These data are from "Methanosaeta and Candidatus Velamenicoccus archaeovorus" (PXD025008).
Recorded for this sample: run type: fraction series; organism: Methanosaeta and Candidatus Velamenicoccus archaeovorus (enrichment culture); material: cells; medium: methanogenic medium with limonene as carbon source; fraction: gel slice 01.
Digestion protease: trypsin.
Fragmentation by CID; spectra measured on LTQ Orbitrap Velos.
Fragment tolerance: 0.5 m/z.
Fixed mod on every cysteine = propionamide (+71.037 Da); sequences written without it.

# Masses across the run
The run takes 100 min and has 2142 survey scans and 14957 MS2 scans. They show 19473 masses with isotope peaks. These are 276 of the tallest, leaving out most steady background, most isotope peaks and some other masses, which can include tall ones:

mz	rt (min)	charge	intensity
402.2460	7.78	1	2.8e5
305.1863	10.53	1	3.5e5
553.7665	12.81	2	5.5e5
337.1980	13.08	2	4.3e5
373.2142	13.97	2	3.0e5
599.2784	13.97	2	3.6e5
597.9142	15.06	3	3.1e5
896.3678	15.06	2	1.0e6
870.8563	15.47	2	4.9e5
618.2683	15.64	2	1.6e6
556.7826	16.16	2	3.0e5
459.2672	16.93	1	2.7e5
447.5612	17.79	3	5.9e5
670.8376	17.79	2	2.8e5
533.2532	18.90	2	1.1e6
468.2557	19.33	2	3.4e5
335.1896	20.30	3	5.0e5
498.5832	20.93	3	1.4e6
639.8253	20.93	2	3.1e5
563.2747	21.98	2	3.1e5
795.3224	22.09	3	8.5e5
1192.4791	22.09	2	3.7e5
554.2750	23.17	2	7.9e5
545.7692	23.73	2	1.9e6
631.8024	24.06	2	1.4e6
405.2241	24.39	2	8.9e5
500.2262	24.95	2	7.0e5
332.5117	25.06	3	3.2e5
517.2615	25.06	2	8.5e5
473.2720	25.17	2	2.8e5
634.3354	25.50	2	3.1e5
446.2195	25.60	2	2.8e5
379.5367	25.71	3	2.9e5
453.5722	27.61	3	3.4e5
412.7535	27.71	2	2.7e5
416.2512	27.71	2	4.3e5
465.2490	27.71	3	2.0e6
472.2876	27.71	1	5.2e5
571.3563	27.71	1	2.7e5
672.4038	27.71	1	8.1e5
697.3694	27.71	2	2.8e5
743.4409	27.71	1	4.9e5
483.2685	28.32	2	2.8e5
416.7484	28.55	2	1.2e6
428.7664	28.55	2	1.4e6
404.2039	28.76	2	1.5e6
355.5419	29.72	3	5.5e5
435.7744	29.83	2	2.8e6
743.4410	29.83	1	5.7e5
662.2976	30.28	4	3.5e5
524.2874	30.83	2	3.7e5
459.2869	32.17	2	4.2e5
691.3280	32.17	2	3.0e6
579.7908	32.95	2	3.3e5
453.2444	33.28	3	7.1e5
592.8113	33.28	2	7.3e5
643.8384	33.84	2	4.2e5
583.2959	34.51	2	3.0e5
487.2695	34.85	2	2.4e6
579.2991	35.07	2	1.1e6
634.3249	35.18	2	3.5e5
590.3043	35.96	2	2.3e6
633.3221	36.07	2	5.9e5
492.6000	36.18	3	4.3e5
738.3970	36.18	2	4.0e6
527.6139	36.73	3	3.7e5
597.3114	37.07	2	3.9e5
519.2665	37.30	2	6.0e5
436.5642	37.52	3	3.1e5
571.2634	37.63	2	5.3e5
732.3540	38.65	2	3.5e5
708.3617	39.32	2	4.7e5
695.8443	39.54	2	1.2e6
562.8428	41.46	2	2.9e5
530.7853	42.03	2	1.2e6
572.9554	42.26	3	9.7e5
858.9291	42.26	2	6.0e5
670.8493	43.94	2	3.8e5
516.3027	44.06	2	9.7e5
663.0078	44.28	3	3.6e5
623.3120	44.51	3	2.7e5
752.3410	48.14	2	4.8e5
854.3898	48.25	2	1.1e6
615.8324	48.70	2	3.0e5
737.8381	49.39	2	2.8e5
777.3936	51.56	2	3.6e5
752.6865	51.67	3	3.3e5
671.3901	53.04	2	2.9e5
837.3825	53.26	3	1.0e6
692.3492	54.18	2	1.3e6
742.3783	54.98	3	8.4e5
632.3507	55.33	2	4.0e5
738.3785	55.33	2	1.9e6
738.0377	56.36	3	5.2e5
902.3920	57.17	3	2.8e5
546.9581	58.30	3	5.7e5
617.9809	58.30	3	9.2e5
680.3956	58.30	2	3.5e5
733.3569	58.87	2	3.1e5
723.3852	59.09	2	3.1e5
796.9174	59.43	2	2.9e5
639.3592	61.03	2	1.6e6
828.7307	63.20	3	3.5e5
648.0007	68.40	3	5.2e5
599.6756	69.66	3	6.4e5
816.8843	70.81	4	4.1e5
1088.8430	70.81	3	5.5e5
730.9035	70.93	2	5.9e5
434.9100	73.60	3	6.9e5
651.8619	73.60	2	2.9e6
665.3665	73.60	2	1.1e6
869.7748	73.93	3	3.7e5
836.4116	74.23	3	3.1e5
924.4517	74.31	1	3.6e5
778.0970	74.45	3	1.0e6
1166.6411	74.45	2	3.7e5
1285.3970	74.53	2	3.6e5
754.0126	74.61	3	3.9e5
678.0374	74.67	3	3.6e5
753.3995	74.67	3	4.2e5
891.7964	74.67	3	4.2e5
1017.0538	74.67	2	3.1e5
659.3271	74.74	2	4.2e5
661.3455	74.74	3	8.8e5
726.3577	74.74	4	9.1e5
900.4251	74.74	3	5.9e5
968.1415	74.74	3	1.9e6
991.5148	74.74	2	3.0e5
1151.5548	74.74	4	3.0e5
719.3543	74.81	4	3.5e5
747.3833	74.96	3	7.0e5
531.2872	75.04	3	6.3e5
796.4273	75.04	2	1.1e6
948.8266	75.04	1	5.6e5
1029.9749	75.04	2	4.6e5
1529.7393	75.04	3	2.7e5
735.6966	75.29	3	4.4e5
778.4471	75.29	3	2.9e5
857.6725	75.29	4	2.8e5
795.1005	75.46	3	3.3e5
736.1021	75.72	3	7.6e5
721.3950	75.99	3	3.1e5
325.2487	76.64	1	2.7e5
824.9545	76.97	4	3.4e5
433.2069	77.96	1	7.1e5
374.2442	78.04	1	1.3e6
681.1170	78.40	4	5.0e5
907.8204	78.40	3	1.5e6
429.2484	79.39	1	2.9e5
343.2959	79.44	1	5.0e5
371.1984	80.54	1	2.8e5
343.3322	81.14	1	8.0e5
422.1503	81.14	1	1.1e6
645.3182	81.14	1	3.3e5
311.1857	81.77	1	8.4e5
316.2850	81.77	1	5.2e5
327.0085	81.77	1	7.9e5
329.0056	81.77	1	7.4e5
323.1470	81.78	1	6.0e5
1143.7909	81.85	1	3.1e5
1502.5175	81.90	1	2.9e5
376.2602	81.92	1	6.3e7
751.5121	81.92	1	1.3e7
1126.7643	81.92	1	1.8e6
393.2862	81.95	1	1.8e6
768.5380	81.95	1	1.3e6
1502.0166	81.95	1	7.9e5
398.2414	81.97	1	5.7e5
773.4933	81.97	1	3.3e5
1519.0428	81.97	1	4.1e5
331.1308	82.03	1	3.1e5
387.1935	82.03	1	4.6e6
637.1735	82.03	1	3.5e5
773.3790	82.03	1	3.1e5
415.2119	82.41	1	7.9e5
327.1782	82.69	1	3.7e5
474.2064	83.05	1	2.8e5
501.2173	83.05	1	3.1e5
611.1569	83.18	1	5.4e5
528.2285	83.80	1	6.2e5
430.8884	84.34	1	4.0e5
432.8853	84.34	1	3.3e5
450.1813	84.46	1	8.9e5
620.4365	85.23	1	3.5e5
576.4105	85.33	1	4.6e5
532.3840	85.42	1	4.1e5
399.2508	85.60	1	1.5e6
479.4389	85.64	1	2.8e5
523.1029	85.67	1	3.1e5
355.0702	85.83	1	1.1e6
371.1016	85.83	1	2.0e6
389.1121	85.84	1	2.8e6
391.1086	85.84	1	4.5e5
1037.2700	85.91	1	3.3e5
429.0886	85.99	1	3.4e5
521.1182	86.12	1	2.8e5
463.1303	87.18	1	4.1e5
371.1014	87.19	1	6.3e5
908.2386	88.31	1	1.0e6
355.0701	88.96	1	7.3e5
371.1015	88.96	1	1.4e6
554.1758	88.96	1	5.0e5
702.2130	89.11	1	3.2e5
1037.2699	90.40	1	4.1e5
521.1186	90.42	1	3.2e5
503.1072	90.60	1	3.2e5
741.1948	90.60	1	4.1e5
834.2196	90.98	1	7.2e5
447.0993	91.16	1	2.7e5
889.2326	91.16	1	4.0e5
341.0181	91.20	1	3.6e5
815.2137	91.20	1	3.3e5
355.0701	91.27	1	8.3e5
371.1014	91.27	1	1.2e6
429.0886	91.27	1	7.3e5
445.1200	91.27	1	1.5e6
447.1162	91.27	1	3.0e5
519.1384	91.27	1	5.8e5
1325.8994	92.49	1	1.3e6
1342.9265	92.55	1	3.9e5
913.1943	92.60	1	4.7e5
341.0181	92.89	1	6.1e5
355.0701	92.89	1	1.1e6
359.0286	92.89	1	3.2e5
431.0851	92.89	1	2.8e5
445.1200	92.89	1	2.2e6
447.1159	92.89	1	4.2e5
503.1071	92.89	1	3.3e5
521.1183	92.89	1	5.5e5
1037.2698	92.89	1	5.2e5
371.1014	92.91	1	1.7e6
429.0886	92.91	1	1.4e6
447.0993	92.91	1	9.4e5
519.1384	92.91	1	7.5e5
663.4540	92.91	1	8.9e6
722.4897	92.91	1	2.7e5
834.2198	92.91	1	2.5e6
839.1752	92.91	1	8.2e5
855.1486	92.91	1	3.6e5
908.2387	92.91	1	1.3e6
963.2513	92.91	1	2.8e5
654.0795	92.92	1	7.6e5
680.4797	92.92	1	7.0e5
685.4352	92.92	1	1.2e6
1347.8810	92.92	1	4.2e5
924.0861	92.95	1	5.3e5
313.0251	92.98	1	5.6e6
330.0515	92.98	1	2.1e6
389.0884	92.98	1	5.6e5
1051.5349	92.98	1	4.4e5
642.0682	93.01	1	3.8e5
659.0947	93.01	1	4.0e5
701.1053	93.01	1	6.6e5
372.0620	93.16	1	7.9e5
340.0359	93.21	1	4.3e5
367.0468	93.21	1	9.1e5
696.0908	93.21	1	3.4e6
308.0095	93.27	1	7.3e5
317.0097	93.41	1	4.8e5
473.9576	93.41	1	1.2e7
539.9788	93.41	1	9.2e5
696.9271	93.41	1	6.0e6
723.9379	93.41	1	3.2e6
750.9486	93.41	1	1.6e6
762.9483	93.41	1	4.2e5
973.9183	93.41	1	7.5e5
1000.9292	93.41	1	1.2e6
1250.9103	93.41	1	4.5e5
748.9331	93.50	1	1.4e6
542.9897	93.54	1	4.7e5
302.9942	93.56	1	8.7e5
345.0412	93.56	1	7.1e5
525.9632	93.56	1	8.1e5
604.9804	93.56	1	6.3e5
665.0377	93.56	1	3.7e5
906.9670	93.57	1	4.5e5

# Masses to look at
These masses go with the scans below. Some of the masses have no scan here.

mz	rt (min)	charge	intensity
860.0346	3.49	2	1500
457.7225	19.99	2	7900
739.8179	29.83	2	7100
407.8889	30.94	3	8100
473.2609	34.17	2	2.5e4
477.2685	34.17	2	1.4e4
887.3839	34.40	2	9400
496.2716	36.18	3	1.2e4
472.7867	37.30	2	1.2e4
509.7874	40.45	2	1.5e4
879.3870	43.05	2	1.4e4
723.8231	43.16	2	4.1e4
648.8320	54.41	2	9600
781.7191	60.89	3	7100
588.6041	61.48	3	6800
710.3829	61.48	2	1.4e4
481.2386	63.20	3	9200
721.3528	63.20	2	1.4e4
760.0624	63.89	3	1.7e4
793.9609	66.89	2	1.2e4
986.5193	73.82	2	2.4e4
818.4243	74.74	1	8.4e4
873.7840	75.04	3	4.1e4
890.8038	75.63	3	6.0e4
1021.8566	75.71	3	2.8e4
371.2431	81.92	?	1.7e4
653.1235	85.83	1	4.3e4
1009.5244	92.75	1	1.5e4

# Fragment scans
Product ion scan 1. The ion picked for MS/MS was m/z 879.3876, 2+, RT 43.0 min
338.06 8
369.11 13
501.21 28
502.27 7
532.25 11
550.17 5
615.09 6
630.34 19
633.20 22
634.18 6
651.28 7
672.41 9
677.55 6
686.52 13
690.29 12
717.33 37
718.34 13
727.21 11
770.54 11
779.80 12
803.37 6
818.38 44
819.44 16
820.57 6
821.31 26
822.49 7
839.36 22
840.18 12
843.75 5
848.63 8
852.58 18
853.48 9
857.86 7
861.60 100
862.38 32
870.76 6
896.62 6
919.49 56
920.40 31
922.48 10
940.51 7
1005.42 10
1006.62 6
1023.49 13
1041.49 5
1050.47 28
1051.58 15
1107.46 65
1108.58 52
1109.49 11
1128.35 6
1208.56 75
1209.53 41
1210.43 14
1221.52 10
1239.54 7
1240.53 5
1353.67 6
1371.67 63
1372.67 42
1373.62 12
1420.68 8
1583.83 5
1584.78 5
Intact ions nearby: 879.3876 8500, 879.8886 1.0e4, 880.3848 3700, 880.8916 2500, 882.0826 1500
Possible sequences:
1. EASVYTGMTTSEYYR, secure, 99%
Fragment matches: 338.06: y2 | 369.11: b4-H2O | 501.21: y3 | 502.27: y3+i | 532.25: b5-H2O | 550.17: b5 | 630.34: y4 | 633.20: b6-H2O | 634.18: b6-H2O+i | 651.28: b6 | 686.52: y11²⁺ | 690.29: b7-H2O | 717.33: y5 | 718.34: y5+i | 770.54: y13-H2O²⁺ | 818.38: y6 | 819.44: y6+i | 821.31: b8-H2O | 822.49: b8-H2O+i | 839.36: b8 | 840.18: b8+i | 919.49: y7 | 920.40: y7+i | 922.48: b9-H2O | 940.51: b9 | 1023.49: b10-H2O | 1041.49: b10 | 1050.47: y8 | 1051.58: y8+i | 1107.46: y9 | 1108.58: y9+i | 1208.56: y10 | 1209.53: y10+i | 1239.54: b12-H2O | 1353.67: y11-H2O | 1371.67: y11 | 1372.67: y11+i | 1420.68: b13 | 1583.83: b14 | 1584.78: b14+i

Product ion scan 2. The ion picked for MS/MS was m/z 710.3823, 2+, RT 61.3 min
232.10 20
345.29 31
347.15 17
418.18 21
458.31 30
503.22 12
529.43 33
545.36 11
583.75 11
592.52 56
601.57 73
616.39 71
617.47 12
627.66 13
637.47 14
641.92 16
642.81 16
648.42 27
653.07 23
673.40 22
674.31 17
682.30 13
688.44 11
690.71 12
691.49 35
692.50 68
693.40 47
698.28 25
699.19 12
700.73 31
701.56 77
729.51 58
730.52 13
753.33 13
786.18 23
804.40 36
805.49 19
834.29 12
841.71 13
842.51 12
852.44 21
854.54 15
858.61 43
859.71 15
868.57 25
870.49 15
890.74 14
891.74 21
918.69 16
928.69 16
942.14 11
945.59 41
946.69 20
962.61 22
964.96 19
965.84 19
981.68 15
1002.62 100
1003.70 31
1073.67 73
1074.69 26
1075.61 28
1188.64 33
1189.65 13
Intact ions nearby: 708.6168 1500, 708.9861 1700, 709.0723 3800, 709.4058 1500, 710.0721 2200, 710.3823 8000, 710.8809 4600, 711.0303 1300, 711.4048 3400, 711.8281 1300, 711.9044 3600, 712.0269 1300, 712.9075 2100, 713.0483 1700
Possible sequences:
1. FAQAGSELSALLGR, secure, 99%
Fragment matches: 232.10: y2 | 345.29: y3 | 347.15: b3 | 418.18: b4 | 458.31: b5-NH3 or y4 | 529.43: y5 | 545.36: b6-NH3 | 601.57: y12²⁺ | 616.39: y6 | 617.47: y6+i | 673.40: b7-H2O | 691.49: b7 | 701.56: precursor-H2O²⁺ | 729.51: y7 | 730.52: y7+i | 804.40: b8 | 805.49: b8+i | 858.61: y8 | 859.71: y8+i | 945.59: y9 | 946.69: y9+i | 962.61: b10 | 1002.62: y10 | 1003.70: y10+i | 1073.67: y11 | 1074.69: y11+i | 1075.61: b11 | 1188.64: b12 | 1189.65: b12+i

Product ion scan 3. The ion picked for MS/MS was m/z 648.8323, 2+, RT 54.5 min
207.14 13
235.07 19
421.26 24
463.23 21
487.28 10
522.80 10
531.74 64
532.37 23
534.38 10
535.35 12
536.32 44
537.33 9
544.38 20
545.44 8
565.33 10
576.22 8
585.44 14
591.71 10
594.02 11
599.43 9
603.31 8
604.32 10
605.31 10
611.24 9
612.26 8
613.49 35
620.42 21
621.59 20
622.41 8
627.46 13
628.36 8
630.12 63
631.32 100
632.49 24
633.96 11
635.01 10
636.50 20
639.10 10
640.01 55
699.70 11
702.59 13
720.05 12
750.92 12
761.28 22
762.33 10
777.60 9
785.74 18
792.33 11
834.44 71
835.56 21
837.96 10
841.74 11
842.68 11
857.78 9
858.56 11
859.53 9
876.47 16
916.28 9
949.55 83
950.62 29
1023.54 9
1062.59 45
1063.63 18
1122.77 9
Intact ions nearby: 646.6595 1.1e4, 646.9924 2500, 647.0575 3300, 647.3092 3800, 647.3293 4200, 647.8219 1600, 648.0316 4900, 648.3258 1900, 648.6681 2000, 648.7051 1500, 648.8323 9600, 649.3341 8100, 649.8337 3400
Possible sequences:
1. AYLDGQIDFVR, secure, 99%
Fragment matches: 207.14: a2 | 235.07: b2 | 421.26: y3 | 463.23: b4 | 531.74: y9²⁺ | 536.32: y4 | 537.33: y4+i | 613.49: y10²⁺ | 631.32: b6-NH3 or y5-H2O | 640.01: precursor-H2O²⁺ | 834.44: y7 | 835.56: y7+i | 876.47: b8 | 949.55: y8 | 950.62: y8+i | 1023.54: b9 | 1062.59: y9 | 1063.63: y9+i

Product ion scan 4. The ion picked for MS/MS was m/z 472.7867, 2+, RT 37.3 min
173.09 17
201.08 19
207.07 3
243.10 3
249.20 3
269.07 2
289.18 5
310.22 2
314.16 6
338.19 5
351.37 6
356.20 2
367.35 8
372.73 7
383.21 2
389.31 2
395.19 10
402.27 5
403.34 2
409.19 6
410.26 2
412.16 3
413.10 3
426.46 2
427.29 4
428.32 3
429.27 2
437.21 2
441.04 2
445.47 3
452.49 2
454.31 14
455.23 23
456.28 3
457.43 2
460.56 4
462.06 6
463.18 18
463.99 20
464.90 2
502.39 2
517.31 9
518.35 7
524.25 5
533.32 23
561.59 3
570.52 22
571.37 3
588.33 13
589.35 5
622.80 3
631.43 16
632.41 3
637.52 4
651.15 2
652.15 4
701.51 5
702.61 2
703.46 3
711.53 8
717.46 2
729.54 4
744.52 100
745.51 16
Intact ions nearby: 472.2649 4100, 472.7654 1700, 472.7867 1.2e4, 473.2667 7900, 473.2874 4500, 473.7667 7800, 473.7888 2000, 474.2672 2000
Possible sequences:
1. TVIIEEIK, probable, 95%
Fragment matches: 173.09: a2 | 201.08: b2 | 389.31: y3 | 427.29: b4 | 463.99: precursor-H2O²⁺ | 631.43: y5 | 632.41: y5+i | 744.52: y6 | 745.51: y6+i

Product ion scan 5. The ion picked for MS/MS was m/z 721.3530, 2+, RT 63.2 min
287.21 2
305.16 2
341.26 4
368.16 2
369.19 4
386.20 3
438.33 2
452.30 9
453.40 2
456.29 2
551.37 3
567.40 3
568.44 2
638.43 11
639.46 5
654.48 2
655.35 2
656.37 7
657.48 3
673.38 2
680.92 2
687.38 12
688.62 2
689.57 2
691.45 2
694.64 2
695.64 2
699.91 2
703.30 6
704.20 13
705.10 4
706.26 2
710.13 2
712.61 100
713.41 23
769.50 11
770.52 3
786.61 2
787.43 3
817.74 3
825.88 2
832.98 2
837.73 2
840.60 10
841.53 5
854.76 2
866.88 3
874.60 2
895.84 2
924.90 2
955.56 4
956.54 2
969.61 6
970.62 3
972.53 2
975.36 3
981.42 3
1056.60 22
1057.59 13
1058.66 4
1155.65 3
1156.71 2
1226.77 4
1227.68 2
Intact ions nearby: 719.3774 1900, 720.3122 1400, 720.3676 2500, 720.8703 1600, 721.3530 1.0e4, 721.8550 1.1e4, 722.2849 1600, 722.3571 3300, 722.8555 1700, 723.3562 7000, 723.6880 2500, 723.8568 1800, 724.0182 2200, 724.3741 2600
Possible sequences:
1. QSAVSEAMSVFTGK, secure, 99%
Fragment matches: 305.16: y3 | 369.19: b4-NH3 | 386.20: b4 | 452.30: y4 | 453.40: y4+i | 551.37: y5 | 638.43: y6 | 639.46: y6+i | 656.37: b7-NH3 | 673.38: b7 | 712.61: precursor-H2O²⁺ | 769.50: y7 | 770.52: y7+i | 787.43: b8-NH3 | 840.60: y8 | 841.53: y8+i | 969.61: y9 | 970.62: y9+i | 1056.60: y10 | 1057.59: y10+i | 1155.65: y11 | 1156.71: y11+i | 1226.77: y12 | 1227.68: y12+i

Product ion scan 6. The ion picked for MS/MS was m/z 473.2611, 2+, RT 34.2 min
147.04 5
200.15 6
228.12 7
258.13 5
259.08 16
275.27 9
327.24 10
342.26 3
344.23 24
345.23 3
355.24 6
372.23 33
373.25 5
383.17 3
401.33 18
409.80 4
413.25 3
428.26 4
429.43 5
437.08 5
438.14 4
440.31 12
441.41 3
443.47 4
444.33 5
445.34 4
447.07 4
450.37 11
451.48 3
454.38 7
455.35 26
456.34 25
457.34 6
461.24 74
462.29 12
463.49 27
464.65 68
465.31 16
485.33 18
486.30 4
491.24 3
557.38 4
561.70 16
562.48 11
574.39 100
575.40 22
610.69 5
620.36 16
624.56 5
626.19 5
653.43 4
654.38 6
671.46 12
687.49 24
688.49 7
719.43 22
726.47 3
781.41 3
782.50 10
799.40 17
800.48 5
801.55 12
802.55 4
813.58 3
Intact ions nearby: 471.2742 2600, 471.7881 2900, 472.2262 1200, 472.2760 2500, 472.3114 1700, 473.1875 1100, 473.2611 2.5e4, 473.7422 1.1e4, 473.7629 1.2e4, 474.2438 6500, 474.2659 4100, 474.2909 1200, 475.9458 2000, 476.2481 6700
Possible sequences:
1. SGNILWQK, secure, 99%
Fragment matches: 259.08: b3 | 275.27: y2 | 344.23: y5²⁺ or a4 | 355.24: b4-NH3 | 372.23: b4 | 373.25: b4+i | 401.33: y6²⁺ | 444.33: y3-NH3 | 461.24: y3 | 462.29: y3+i | 464.65: precursor-H2O²⁺ | 485.33: b5 | 486.30: b5+i | 557.38: y4-NH3 | 574.39: y4 | 575.40: y4+i | 653.43: b6-H2O | 654.38: b6-NH3 | 671.46: b6 | 687.49: y5 | 688.49: y5+i | 781.41: b7-H2O | 782.50: b7-NH3 | 799.40: b7 | 800.48: b7+i | 801.55: y6 | 802.55: y6+i

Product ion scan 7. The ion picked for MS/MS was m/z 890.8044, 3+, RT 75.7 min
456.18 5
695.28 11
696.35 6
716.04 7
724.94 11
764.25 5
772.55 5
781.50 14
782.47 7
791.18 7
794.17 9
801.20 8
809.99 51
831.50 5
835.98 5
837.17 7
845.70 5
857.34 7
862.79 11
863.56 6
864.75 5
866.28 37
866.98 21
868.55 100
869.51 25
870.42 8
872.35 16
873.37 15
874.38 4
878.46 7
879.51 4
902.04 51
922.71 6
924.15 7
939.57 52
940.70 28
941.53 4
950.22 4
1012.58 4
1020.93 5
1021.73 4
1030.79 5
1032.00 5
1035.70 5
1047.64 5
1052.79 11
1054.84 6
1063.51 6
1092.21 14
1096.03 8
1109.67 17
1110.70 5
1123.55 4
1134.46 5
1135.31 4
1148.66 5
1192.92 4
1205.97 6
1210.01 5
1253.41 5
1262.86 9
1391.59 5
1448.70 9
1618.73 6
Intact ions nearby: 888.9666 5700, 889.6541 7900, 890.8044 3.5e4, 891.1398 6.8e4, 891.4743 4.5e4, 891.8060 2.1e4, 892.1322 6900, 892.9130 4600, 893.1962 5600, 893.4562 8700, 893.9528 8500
Possible sequences:
1. TPQEPAASPDSFYGLGIAPGILDILK, probable, 90%
Fragment matches: 456.18: b4 | 695.28: b7 | 724.94: b14²⁺ | 772.55: b15-H2O²⁺ | 781.50: b15²⁺ | 809.99: b16²⁺ | 866.28: b17²⁺ | 868.55: y8 | 869.51: y8+i | 902.04: b18²⁺ | 939.57: y9 | 940.70: y9+i | 1052.79: y10 | 1063.51: b11-H2O | 1092.21: b22²⁺ | 1109.67: y11 | 1110.70: y11+i | 1262.86: b25²⁺ | 1391.59: b13 | 1448.70: b14 | 1618.73: b16

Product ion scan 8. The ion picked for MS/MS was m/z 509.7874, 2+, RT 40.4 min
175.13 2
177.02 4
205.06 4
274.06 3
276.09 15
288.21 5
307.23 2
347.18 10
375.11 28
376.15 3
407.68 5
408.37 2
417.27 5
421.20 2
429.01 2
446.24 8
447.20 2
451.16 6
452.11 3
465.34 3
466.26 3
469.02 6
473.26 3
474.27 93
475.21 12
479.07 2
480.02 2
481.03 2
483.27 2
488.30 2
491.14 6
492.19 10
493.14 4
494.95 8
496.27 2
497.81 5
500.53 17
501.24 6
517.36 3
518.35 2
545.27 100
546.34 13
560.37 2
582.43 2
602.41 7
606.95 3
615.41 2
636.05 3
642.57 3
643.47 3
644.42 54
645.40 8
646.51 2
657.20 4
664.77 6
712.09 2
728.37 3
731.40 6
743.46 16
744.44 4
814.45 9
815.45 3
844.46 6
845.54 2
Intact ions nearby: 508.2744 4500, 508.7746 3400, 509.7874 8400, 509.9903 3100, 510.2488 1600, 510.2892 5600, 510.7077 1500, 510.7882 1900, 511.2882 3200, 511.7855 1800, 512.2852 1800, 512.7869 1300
Possible sequences:
1. GFAVVAGEIR, secure, 99%
Fragment matches: 175.13: y1 | 177.02: a2 | 205.06: b2 | 276.09: b3 | 288.21: y2 | 347.18: a4 | 375.11: b4 | 376.15: b4+i | 417.27: y3 | 446.24: a5 | 474.27: y4 or b5 | 545.27: y5 | 546.34: y5+i | 602.41: b7 | 644.42: y6 | 645.40: y6+i | 731.40: b8 | 743.46: y7 | 744.44: y7+i | 814.45: y8 | 815.45: y8+i | 844.46: b9 | 845.54: b9+i

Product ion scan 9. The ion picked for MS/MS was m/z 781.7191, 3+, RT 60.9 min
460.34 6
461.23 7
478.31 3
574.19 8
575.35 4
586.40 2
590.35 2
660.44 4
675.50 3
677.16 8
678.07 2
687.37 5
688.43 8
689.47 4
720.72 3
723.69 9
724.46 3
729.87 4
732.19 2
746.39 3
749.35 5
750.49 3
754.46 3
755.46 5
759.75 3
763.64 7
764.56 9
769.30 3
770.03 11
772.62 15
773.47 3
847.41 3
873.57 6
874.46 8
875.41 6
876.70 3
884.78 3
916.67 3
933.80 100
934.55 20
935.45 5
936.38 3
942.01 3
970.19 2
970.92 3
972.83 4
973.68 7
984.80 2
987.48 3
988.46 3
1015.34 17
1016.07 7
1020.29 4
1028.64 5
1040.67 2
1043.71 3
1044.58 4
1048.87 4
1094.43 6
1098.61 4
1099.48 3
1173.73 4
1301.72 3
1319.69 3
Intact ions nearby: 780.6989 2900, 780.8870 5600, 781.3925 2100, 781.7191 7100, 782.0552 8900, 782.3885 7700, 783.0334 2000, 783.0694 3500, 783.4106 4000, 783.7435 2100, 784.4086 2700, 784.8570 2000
Possible sequences:
1. GVGTYPTINDEVHIVTEDDLR, probable, 90%
Fragment matches: 478.31: b5 | 847.41: y7 | 933.80: y16²⁺ | 1015.34: y17²⁺ | 1028.64: b19²⁺

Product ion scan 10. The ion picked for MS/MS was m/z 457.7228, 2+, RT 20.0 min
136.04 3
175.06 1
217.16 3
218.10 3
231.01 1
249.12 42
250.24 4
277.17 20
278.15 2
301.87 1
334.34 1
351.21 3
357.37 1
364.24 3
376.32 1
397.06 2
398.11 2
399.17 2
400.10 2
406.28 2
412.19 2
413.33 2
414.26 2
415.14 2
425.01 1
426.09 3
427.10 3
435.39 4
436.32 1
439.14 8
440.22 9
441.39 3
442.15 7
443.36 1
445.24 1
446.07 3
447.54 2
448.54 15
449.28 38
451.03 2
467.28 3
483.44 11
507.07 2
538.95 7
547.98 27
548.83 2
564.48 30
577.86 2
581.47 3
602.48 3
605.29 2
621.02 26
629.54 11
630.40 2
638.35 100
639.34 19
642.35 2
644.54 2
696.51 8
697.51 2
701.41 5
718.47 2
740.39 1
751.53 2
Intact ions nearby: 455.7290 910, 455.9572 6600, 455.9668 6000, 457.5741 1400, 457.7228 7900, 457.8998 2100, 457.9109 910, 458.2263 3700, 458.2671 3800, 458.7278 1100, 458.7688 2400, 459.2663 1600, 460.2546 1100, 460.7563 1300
Possible sequences:
1. YIGNYER, probable, 90%
Fragment matches: 249.12: a2 | 277.17: b2 | 448.54: precursor-H2O²⁺ | 467.28: y3 | 638.35: y5 | 639.34: y5+i | 751.53: y6

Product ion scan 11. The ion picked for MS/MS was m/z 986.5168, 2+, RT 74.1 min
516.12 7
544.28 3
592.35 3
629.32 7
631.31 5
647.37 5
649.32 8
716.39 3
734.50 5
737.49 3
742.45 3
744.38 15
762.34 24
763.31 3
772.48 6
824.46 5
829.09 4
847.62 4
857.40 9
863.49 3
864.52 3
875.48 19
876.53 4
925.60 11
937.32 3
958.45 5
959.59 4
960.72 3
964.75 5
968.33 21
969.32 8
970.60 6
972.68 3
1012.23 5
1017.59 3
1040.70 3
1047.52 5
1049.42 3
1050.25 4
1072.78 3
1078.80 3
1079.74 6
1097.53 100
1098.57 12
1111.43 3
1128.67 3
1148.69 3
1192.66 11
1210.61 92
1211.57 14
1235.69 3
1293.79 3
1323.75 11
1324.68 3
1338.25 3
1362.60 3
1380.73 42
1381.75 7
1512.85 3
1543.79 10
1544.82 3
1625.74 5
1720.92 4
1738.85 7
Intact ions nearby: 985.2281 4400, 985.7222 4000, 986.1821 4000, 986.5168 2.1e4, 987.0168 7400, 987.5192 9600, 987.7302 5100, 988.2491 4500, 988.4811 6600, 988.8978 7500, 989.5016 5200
Possible sequences:
1. IDSLYGIIN[+0.9840]GTSNYLLSK, secure, 98%
Fragment matches: 592.35: b5 | 631.31: b6-H2O | 649.32: b6 | 734.50: a7 | 737.49: y6 | 744.38: b7-H2O | 762.34: b7 | 763.31: b7+i | 772.48: y14²⁺ | 824.46: y7 | 829.09: y15²⁺ | 847.62: a8 | 857.40: b8-H2O | 875.48: b8 | 876.53: b8+i | 925.60: y8 | 1047.52: b10 | 1097.53: y10 | 1098.57: y10+i | 1148.69: b11 | 1192.66: y11-H2O | 1210.61: y11 | 1211.57: y11+i | 1235.69: b12 | 1323.75: y12 | 1324.68: y12+i | 1380.73: y13 | 1381.75: y13+i | 1512.85: b14 | 1543.79: y14 | 1544.82: y14+i | 1625.74: b15 | 1720.92: b16-H2O | 1738.85: b16

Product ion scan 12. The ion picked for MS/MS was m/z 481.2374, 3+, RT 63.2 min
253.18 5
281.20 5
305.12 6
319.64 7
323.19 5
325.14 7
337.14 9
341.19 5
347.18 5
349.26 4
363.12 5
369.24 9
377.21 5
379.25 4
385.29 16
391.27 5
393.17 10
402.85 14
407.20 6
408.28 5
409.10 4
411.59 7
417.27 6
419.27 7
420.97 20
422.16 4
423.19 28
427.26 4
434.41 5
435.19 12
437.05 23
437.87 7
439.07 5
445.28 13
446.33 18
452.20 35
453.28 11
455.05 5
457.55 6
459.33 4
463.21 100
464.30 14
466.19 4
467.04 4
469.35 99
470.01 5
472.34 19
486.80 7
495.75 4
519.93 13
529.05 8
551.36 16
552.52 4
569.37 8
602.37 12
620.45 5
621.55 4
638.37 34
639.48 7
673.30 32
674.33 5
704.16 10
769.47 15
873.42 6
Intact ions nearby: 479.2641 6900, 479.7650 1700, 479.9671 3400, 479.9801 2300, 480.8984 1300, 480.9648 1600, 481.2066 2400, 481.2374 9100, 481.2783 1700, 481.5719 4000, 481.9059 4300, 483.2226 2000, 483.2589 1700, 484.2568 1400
Same neutral mass as scan 5, in a different charge state and at about the same time. The peaks in common include scan 5's b7, y3, y4, y5, y6 and y7.
Possible sequences:
1. QSAVSEAMSVFTGK, secure, 99%
Fragment matches: 305.12: y3 | 337.14: b7²⁺ | 369.24: b4-NH3 | 385.29: y7²⁺ | 402.85: b8²⁺ | 420.97: y8²⁺ | 435.19: y4-NH3 | 445.28: a5 | 446.33: b9²⁺ | 452.20: y4 | 453.28: y4+i | 519.93: y10-H2O²⁺ | 529.05: y10²⁺ | 551.36: y5 | 552.52: y5+i | 602.37: b6 | 638.37: y6 | 639.48: y6+i | 673.30: b7 | 674.33: b7+i | 769.47: y7

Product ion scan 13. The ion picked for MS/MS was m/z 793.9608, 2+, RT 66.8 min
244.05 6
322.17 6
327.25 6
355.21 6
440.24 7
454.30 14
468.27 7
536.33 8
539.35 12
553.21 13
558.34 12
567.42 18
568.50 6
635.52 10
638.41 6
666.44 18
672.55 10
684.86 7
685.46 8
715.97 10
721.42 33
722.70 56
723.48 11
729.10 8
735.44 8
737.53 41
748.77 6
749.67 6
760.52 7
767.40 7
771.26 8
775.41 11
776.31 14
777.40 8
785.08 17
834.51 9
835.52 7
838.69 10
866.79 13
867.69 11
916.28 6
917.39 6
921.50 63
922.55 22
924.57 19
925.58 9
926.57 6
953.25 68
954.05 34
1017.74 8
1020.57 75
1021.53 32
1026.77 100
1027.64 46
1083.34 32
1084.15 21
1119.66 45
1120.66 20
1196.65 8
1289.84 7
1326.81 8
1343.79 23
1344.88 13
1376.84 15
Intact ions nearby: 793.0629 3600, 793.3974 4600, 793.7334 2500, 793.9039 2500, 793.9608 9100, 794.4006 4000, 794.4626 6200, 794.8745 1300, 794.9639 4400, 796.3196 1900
Possible sequences:
1. LPSGLVVSIYSNIPK, secure, 99%
Fragment matches: 244.05: y2 | 327.25: a4 | 355.21: b4 | 440.24: a5 | 454.30: y4-NH3 | 468.27: b5 | 539.35: a6 | 558.34: y5 | 567.42: b6 | 568.50: b6+i | 638.41: a7 | 666.44: b7 | 721.42: y6 | 735.44: b8-H2O | 737.53: y14²⁺ | 785.08: precursor-H2O²⁺ | 834.51: y7 | 921.50: y8 | 922.55: y8+i | 1020.57: y9 | 1021.53: y9+i | 1119.66: y10 | 1120.66: y10+i | 1289.84: y12 | 1326.81: b13-NH3 | 1343.79: b13 | 1344.88: b13+i | 1376.84: y13

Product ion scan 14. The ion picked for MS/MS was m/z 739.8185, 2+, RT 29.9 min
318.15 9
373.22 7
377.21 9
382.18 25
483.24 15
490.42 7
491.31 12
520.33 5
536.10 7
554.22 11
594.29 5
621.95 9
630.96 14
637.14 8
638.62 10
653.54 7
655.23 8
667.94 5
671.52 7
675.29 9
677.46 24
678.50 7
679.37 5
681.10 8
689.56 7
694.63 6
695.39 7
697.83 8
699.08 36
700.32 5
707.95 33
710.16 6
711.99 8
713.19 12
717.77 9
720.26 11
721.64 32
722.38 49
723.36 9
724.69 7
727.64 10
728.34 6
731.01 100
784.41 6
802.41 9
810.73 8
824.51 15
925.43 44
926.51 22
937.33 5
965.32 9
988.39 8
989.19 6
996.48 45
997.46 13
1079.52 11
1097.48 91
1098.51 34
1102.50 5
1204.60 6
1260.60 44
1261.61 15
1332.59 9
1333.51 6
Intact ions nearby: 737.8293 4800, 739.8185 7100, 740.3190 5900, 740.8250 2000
Possible sequences:
1. M[+15.9949]AYTATM[+15.9949]WNTEK, secure, 99%
Fragment matches: 377.21: y3 | 382.18: b3 | 483.24: b4 | 491.31: y4 | 554.22: b5 | 621.95: y10-H2O²⁺ | 630.96: y10²⁺ | 655.23: b6 | 677.46: y5 | 678.50: y5+i | 731.01: precursor-H2O²⁺ | 784.41: b7-H2O | 802.41: b7 | 824.51: y6 | 925.43: y7 | 926.51: y7+i | 988.39: b8 | 989.19: b8+i | 996.48: y8 | 997.46: y8+i | 1079.52: y9-H2O | 1097.48: y9 | 1098.51: y9+i | 1102.50: b9 | 1260.60: y10 | 1261.61: y10+i | 1332.59: b11 | 1333.51: b11+i

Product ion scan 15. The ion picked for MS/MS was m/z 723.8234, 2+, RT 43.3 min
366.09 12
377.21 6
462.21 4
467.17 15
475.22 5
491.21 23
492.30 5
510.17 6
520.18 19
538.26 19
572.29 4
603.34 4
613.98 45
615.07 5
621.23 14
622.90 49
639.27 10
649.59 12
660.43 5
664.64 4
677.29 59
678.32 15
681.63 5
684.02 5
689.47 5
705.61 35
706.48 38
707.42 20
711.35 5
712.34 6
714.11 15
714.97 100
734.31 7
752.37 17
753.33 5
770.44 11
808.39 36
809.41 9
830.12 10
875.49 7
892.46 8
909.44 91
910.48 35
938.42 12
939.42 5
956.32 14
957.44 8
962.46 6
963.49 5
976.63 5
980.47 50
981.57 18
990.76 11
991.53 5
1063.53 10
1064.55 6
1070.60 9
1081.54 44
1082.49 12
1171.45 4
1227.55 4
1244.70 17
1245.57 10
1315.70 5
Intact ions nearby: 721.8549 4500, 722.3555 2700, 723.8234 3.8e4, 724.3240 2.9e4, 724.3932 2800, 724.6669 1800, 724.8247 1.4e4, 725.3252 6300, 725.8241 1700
Relative to scan 14, this peptide measures about 31.99 Da lighter. Shared peaks include that scan's y3, y4 and y5. Shifted by that mass: scan 14's b7 to 770.44, b8 to 956.32, b9 to 1070.60.
Possible sequences:
1. MAYTATMWNTEK, secure, 99%
Fragment matches: 366.09: b3 | 377.21: y3 | 467.17: b4 | 491.21: y4 | 492.30: y4+i | 510.17: a5 | 520.18: b5-H2O | 538.26: b5 | 613.98: y10-H2O²⁺ | 621.23: b6-H2O | 622.90: y10²⁺ | 639.27: b6 | 677.29: y5 | 678.32: y5+i | 714.97: precursor-H2O²⁺ | 752.37: b7-H2O | 770.44: b7 | 808.39: y6 | 809.41: y6+i | 892.46: y7-NH3 | 909.44: y7 | 910.48: y7+i | 938.42: b8-H2O | 956.32: b8 | 957.44: b8+i | 962.46: y8-H2O | 980.47: y8 | 981.57: y8+i | 1063.53: y9-H2O | 1070.60: b9 | 1081.54: y9 | 1082.49: y9+i | 1171.45: b10 | 1227.55: y10-NH3 | 1244.70: y10 | 1245.57: y10+i | 1315.70: y11

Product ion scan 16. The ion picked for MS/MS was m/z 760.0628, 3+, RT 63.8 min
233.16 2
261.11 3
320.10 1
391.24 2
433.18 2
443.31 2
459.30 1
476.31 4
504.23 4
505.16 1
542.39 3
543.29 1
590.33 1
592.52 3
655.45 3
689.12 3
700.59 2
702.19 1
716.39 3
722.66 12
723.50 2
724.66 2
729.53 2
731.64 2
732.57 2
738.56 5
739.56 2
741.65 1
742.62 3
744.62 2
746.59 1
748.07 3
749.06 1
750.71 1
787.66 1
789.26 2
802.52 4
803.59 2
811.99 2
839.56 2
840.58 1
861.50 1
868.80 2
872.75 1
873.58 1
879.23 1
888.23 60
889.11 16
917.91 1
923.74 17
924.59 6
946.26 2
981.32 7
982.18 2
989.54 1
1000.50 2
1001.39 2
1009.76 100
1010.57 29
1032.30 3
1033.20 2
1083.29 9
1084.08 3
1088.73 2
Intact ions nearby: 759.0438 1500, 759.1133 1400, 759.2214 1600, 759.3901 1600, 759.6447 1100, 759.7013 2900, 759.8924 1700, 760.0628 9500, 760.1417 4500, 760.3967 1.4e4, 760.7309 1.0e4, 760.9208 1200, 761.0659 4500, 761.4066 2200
Possible sequences: none found

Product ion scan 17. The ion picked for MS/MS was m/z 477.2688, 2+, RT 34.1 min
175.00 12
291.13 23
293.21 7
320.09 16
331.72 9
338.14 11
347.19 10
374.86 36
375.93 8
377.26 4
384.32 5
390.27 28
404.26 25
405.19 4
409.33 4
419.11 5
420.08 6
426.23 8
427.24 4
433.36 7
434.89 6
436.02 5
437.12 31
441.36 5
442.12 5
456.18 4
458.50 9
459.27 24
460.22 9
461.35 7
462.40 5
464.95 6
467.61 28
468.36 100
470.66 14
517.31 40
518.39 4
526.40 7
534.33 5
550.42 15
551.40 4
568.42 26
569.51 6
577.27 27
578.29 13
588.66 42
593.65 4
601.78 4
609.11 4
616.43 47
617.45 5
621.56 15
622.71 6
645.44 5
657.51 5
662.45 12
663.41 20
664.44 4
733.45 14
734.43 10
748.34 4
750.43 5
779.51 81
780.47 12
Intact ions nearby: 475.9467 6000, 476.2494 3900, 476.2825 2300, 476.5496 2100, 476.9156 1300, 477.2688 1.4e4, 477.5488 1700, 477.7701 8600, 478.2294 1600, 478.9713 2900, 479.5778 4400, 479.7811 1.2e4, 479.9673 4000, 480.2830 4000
Possible sequences:
1. SSYVLLSGK, secure, 99%
Fragment matches: 175.00: b2 | 291.13: y3 | 320.09: b3-H2O | 338.14: b3 | 390.27: y7²⁺ | 404.26: y4 | 405.19: y4+i | 419.11: b4-H2O | 437.12: b4 | 468.36: precursor-H2O²⁺ | 517.31: y5 | 518.39: y5+i | 550.42: b5 | 551.40: b5+i | 616.43: y6 | 617.45: y6+i | 645.44: b6-H2O | 663.41: b6 | 664.44: b6+i | 750.43: b7 | 779.51: y7 | 780.47: y7+i

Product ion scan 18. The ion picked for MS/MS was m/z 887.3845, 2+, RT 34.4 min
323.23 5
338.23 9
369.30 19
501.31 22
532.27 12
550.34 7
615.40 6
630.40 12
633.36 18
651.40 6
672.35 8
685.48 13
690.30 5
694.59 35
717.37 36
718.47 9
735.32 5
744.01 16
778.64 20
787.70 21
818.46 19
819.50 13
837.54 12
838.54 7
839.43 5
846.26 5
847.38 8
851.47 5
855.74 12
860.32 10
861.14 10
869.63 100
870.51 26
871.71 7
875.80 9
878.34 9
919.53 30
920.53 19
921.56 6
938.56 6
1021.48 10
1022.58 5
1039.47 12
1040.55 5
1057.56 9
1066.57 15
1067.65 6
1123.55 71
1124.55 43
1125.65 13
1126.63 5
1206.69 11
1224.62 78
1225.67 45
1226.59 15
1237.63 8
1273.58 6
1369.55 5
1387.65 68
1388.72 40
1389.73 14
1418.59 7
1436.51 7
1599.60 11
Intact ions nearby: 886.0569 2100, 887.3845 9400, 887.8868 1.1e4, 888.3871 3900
Relative to scan 1, the neutral mass is about 15.99 Da heavier. The peaks in common include that scan's b5, b6, y2, y3, y4, y5, y6 and y7. Shifted by that mass: scan 1's b10 to 1057.56, b14 to 1599.60, y8 to 1066.57, y9 to 1123.55, y10 to 1224.62.
Possible sequences:
1. EASVYTGM[+15.9949]TTSEYYR, secure, 99%
Fragment matches: 338.23: y2 | 369.30: b4-H2O | 501.31: y3 | 532.27: b5-H2O | 550.34: b5 | 630.40: y4 | 633.36: b6-H2O | 651.40: b6 | 685.48: y11-H2O²⁺ | 690.30: b7-H2O | 694.59: y11²⁺ | 717.37: y5 | 718.47: y5+i | 744.01: y12²⁺ | 778.64: y13-H2O²⁺ | 787.70: y13²⁺ | 818.46: y6 | 878.34: precursor-H2O²⁺ | 919.53: y7 | 920.53: y7+i | 938.56: b9-H2O | 1039.47: b10-H2O | 1057.56: b10 | 1066.57: y8 | 1067.65: y8+i | 1123.55: y9 | 1124.55: y9+i | 1224.62: y10 | 1225.67: y10+i | 1273.58: b12 | 1369.55: y11-H2O | 1387.65: y11 | 1388.72: y11+i | 1418.59: b13-H2O | 1599.60: b14

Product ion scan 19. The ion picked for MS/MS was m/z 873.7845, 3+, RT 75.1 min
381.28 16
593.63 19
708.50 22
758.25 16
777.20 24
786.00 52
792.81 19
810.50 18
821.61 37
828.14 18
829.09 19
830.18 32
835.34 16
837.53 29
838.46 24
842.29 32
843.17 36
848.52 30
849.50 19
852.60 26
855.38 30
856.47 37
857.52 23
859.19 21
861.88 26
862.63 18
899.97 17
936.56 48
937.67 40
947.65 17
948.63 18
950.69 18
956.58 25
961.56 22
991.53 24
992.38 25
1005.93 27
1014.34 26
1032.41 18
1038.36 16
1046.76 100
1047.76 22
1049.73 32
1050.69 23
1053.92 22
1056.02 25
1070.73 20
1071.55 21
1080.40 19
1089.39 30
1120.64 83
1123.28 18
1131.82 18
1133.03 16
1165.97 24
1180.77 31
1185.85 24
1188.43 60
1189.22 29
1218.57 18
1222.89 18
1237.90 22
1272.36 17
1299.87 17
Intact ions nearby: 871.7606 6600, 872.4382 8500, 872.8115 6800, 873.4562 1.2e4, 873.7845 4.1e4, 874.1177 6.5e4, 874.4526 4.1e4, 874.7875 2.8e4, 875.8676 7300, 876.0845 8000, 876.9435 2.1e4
Possible sequences:
1. IMLGLPDRTNDSADAIVEDLVSFK, secure, 99%
Fragment matches: 381.28: y3 | 708.50: y6 | 786.00: b15²⁺ | 792.81: y22³⁺ | 837.53: y7 | 842.29: b16²⁺ | 936.56: y8 | 947.65: b18-H2O²⁺ | 956.58: b18²⁺ | 1014.34: b19²⁺ | 1046.76: y19²⁺ | 1049.73: y9 | 1050.69: y9+i | 1070.73: b20²⁺ | 1120.64: y10 | 1131.82: y21²⁺ | 1188.43: y22²⁺

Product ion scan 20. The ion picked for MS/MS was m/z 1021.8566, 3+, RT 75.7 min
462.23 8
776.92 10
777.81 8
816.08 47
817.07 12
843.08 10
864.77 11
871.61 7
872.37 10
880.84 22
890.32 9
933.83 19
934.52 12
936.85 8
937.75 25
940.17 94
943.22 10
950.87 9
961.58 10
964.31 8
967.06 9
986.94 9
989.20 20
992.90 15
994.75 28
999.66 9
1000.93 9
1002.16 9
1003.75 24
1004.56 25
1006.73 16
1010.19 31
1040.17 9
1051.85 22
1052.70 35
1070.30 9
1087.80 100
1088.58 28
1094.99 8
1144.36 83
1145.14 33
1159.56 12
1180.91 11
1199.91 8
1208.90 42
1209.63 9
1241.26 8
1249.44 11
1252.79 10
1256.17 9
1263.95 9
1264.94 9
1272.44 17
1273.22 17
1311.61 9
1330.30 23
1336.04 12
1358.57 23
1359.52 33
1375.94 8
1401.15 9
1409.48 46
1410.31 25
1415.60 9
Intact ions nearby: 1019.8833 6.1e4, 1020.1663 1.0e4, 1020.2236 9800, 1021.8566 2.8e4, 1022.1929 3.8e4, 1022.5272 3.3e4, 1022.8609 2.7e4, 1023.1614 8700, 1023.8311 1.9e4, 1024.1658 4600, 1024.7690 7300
Possible sequences:
1. VFTGDQELADDLEPQFVLDVEKLFPAK, secure, 99%
Fragment matches: 462.23: y4 | 816.08: y14²⁺ | 871.61: y15-H2O²⁺ | 872.37: b8-H2O | 880.84: y15²⁺ | 890.32: b8 | 936.85: y16²⁺ | 940.17: y25³⁺ | 961.58: b9 | 994.75: y17²⁺ | 1087.80: y19²⁺ | 1144.36: y20²⁺ | 1159.56: y10 | 1180.91: b21²⁺ | 1199.91: y21-H2O²⁺ | 1208.90: y21²⁺ | 1330.30: y23²⁺ | 1358.57: y24²⁺ | 1409.48: y25²⁺

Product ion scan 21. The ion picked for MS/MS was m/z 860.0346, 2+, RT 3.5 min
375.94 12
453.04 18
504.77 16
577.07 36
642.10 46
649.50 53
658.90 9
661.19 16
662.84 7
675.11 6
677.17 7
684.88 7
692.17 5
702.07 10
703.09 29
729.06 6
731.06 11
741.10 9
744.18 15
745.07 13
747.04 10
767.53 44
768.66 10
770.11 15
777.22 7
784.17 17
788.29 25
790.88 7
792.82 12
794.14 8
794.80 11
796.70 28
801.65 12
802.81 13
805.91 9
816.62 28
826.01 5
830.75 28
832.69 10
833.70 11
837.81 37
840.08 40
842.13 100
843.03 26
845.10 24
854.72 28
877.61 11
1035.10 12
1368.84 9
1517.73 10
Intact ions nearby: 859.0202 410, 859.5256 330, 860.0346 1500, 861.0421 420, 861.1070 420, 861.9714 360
Possible sequences: unidentified

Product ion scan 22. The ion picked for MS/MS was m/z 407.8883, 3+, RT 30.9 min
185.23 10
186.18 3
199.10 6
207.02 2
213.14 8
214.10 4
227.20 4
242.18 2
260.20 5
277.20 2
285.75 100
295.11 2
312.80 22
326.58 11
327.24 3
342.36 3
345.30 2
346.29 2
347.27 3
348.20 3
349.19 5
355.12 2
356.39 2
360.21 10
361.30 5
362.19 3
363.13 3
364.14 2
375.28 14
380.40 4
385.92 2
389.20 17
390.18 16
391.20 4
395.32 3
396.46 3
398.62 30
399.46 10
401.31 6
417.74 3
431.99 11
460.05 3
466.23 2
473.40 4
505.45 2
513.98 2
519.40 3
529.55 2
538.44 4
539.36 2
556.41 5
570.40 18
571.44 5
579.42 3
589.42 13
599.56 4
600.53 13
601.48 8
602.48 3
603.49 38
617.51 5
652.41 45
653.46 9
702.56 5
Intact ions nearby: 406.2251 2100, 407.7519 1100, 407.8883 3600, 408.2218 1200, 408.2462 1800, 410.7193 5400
Possible sequences:
1. CHLGGIPLGQR, probable, 95%
Fragment matches: 213.14: b3²⁺ | 285.75: y5²⁺ | 326.58: b6²⁺ | 360.21: y3 | 375.28: b7²⁺ | 431.99: b8²⁺ | 473.40: y4 | 570.40: y5 | 571.44: y5+i | 652.41: b6 | 653.46: b6+i

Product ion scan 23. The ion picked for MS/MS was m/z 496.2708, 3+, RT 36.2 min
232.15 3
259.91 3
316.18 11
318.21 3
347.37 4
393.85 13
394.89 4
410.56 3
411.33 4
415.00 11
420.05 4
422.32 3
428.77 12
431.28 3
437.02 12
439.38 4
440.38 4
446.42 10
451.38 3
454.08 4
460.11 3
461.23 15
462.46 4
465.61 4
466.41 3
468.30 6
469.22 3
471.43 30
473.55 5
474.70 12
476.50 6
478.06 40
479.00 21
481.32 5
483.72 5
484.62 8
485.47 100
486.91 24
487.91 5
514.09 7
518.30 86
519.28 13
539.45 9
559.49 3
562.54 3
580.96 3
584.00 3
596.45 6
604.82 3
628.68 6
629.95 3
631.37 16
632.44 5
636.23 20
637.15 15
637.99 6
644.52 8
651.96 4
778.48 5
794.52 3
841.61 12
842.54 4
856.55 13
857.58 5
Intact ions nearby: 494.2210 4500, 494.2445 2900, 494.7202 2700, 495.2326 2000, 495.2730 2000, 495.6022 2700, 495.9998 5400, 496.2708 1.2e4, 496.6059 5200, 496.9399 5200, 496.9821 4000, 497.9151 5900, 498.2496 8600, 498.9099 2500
Possible sequences:
1. KPTLVGPYLGNDGR, secure, 99%
Fragment matches: 232.15: y2 | 316.18: y6²⁺ | 422.32: b4-H2O | 428.77: b8²⁺ | 440.38: b4 | 446.42: y8²⁺ | 461.23: y4 | 474.70: y9²⁺ | 485.47: b9²⁺ | 518.30: y5 | 519.28: y5+i | 539.45: b5 | 580.96: y11²⁺ | 596.45: b6 | 631.37: y6 | 632.44: y6+i | 794.52: y7 | 856.55: b8 | 857.58: b8+i

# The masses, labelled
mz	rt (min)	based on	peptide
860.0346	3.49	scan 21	unlabelled
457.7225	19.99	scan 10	YIGNYER
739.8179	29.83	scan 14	M[+15.9949]AYTATM[+15.9949]WNTEK
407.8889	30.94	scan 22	CHLGGIPLGQR
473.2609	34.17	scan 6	SGNILWQK
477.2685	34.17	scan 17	SSYVLLSGK
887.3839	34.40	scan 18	EASVYTGM[+15.9949]TTSEYYR
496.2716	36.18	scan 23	KPTLVGPYLGNDGR
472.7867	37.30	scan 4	TVIIEEIK
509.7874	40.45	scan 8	GFAVVAGEIR
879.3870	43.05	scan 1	EASVYTGMTTSEYYR
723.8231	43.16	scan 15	MAYTATMWNTEK
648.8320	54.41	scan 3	AYLDGQIDFVR
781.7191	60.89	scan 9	GVGTYPTINDEVHIVTEDDLR
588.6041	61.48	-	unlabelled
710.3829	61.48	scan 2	FAQAGSELSALLGR
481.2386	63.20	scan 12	QSAVSEAMSVFTGK
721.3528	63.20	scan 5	QSAVSEAMSVFTGK
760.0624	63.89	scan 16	unlabelled
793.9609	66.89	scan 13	LPSGLVVSIYSNIPK
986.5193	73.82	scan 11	IDSLYGIIN[+0.9840]GTSNYLLSK
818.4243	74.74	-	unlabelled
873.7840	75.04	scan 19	IMLGLPDRTNDSADAIVEDLVSFK
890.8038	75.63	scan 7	TPQEPAASPDSFYGLGIAPGILDILK
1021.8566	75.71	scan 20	VFTGDQELADDLEPQFVLDVEKLFPAK
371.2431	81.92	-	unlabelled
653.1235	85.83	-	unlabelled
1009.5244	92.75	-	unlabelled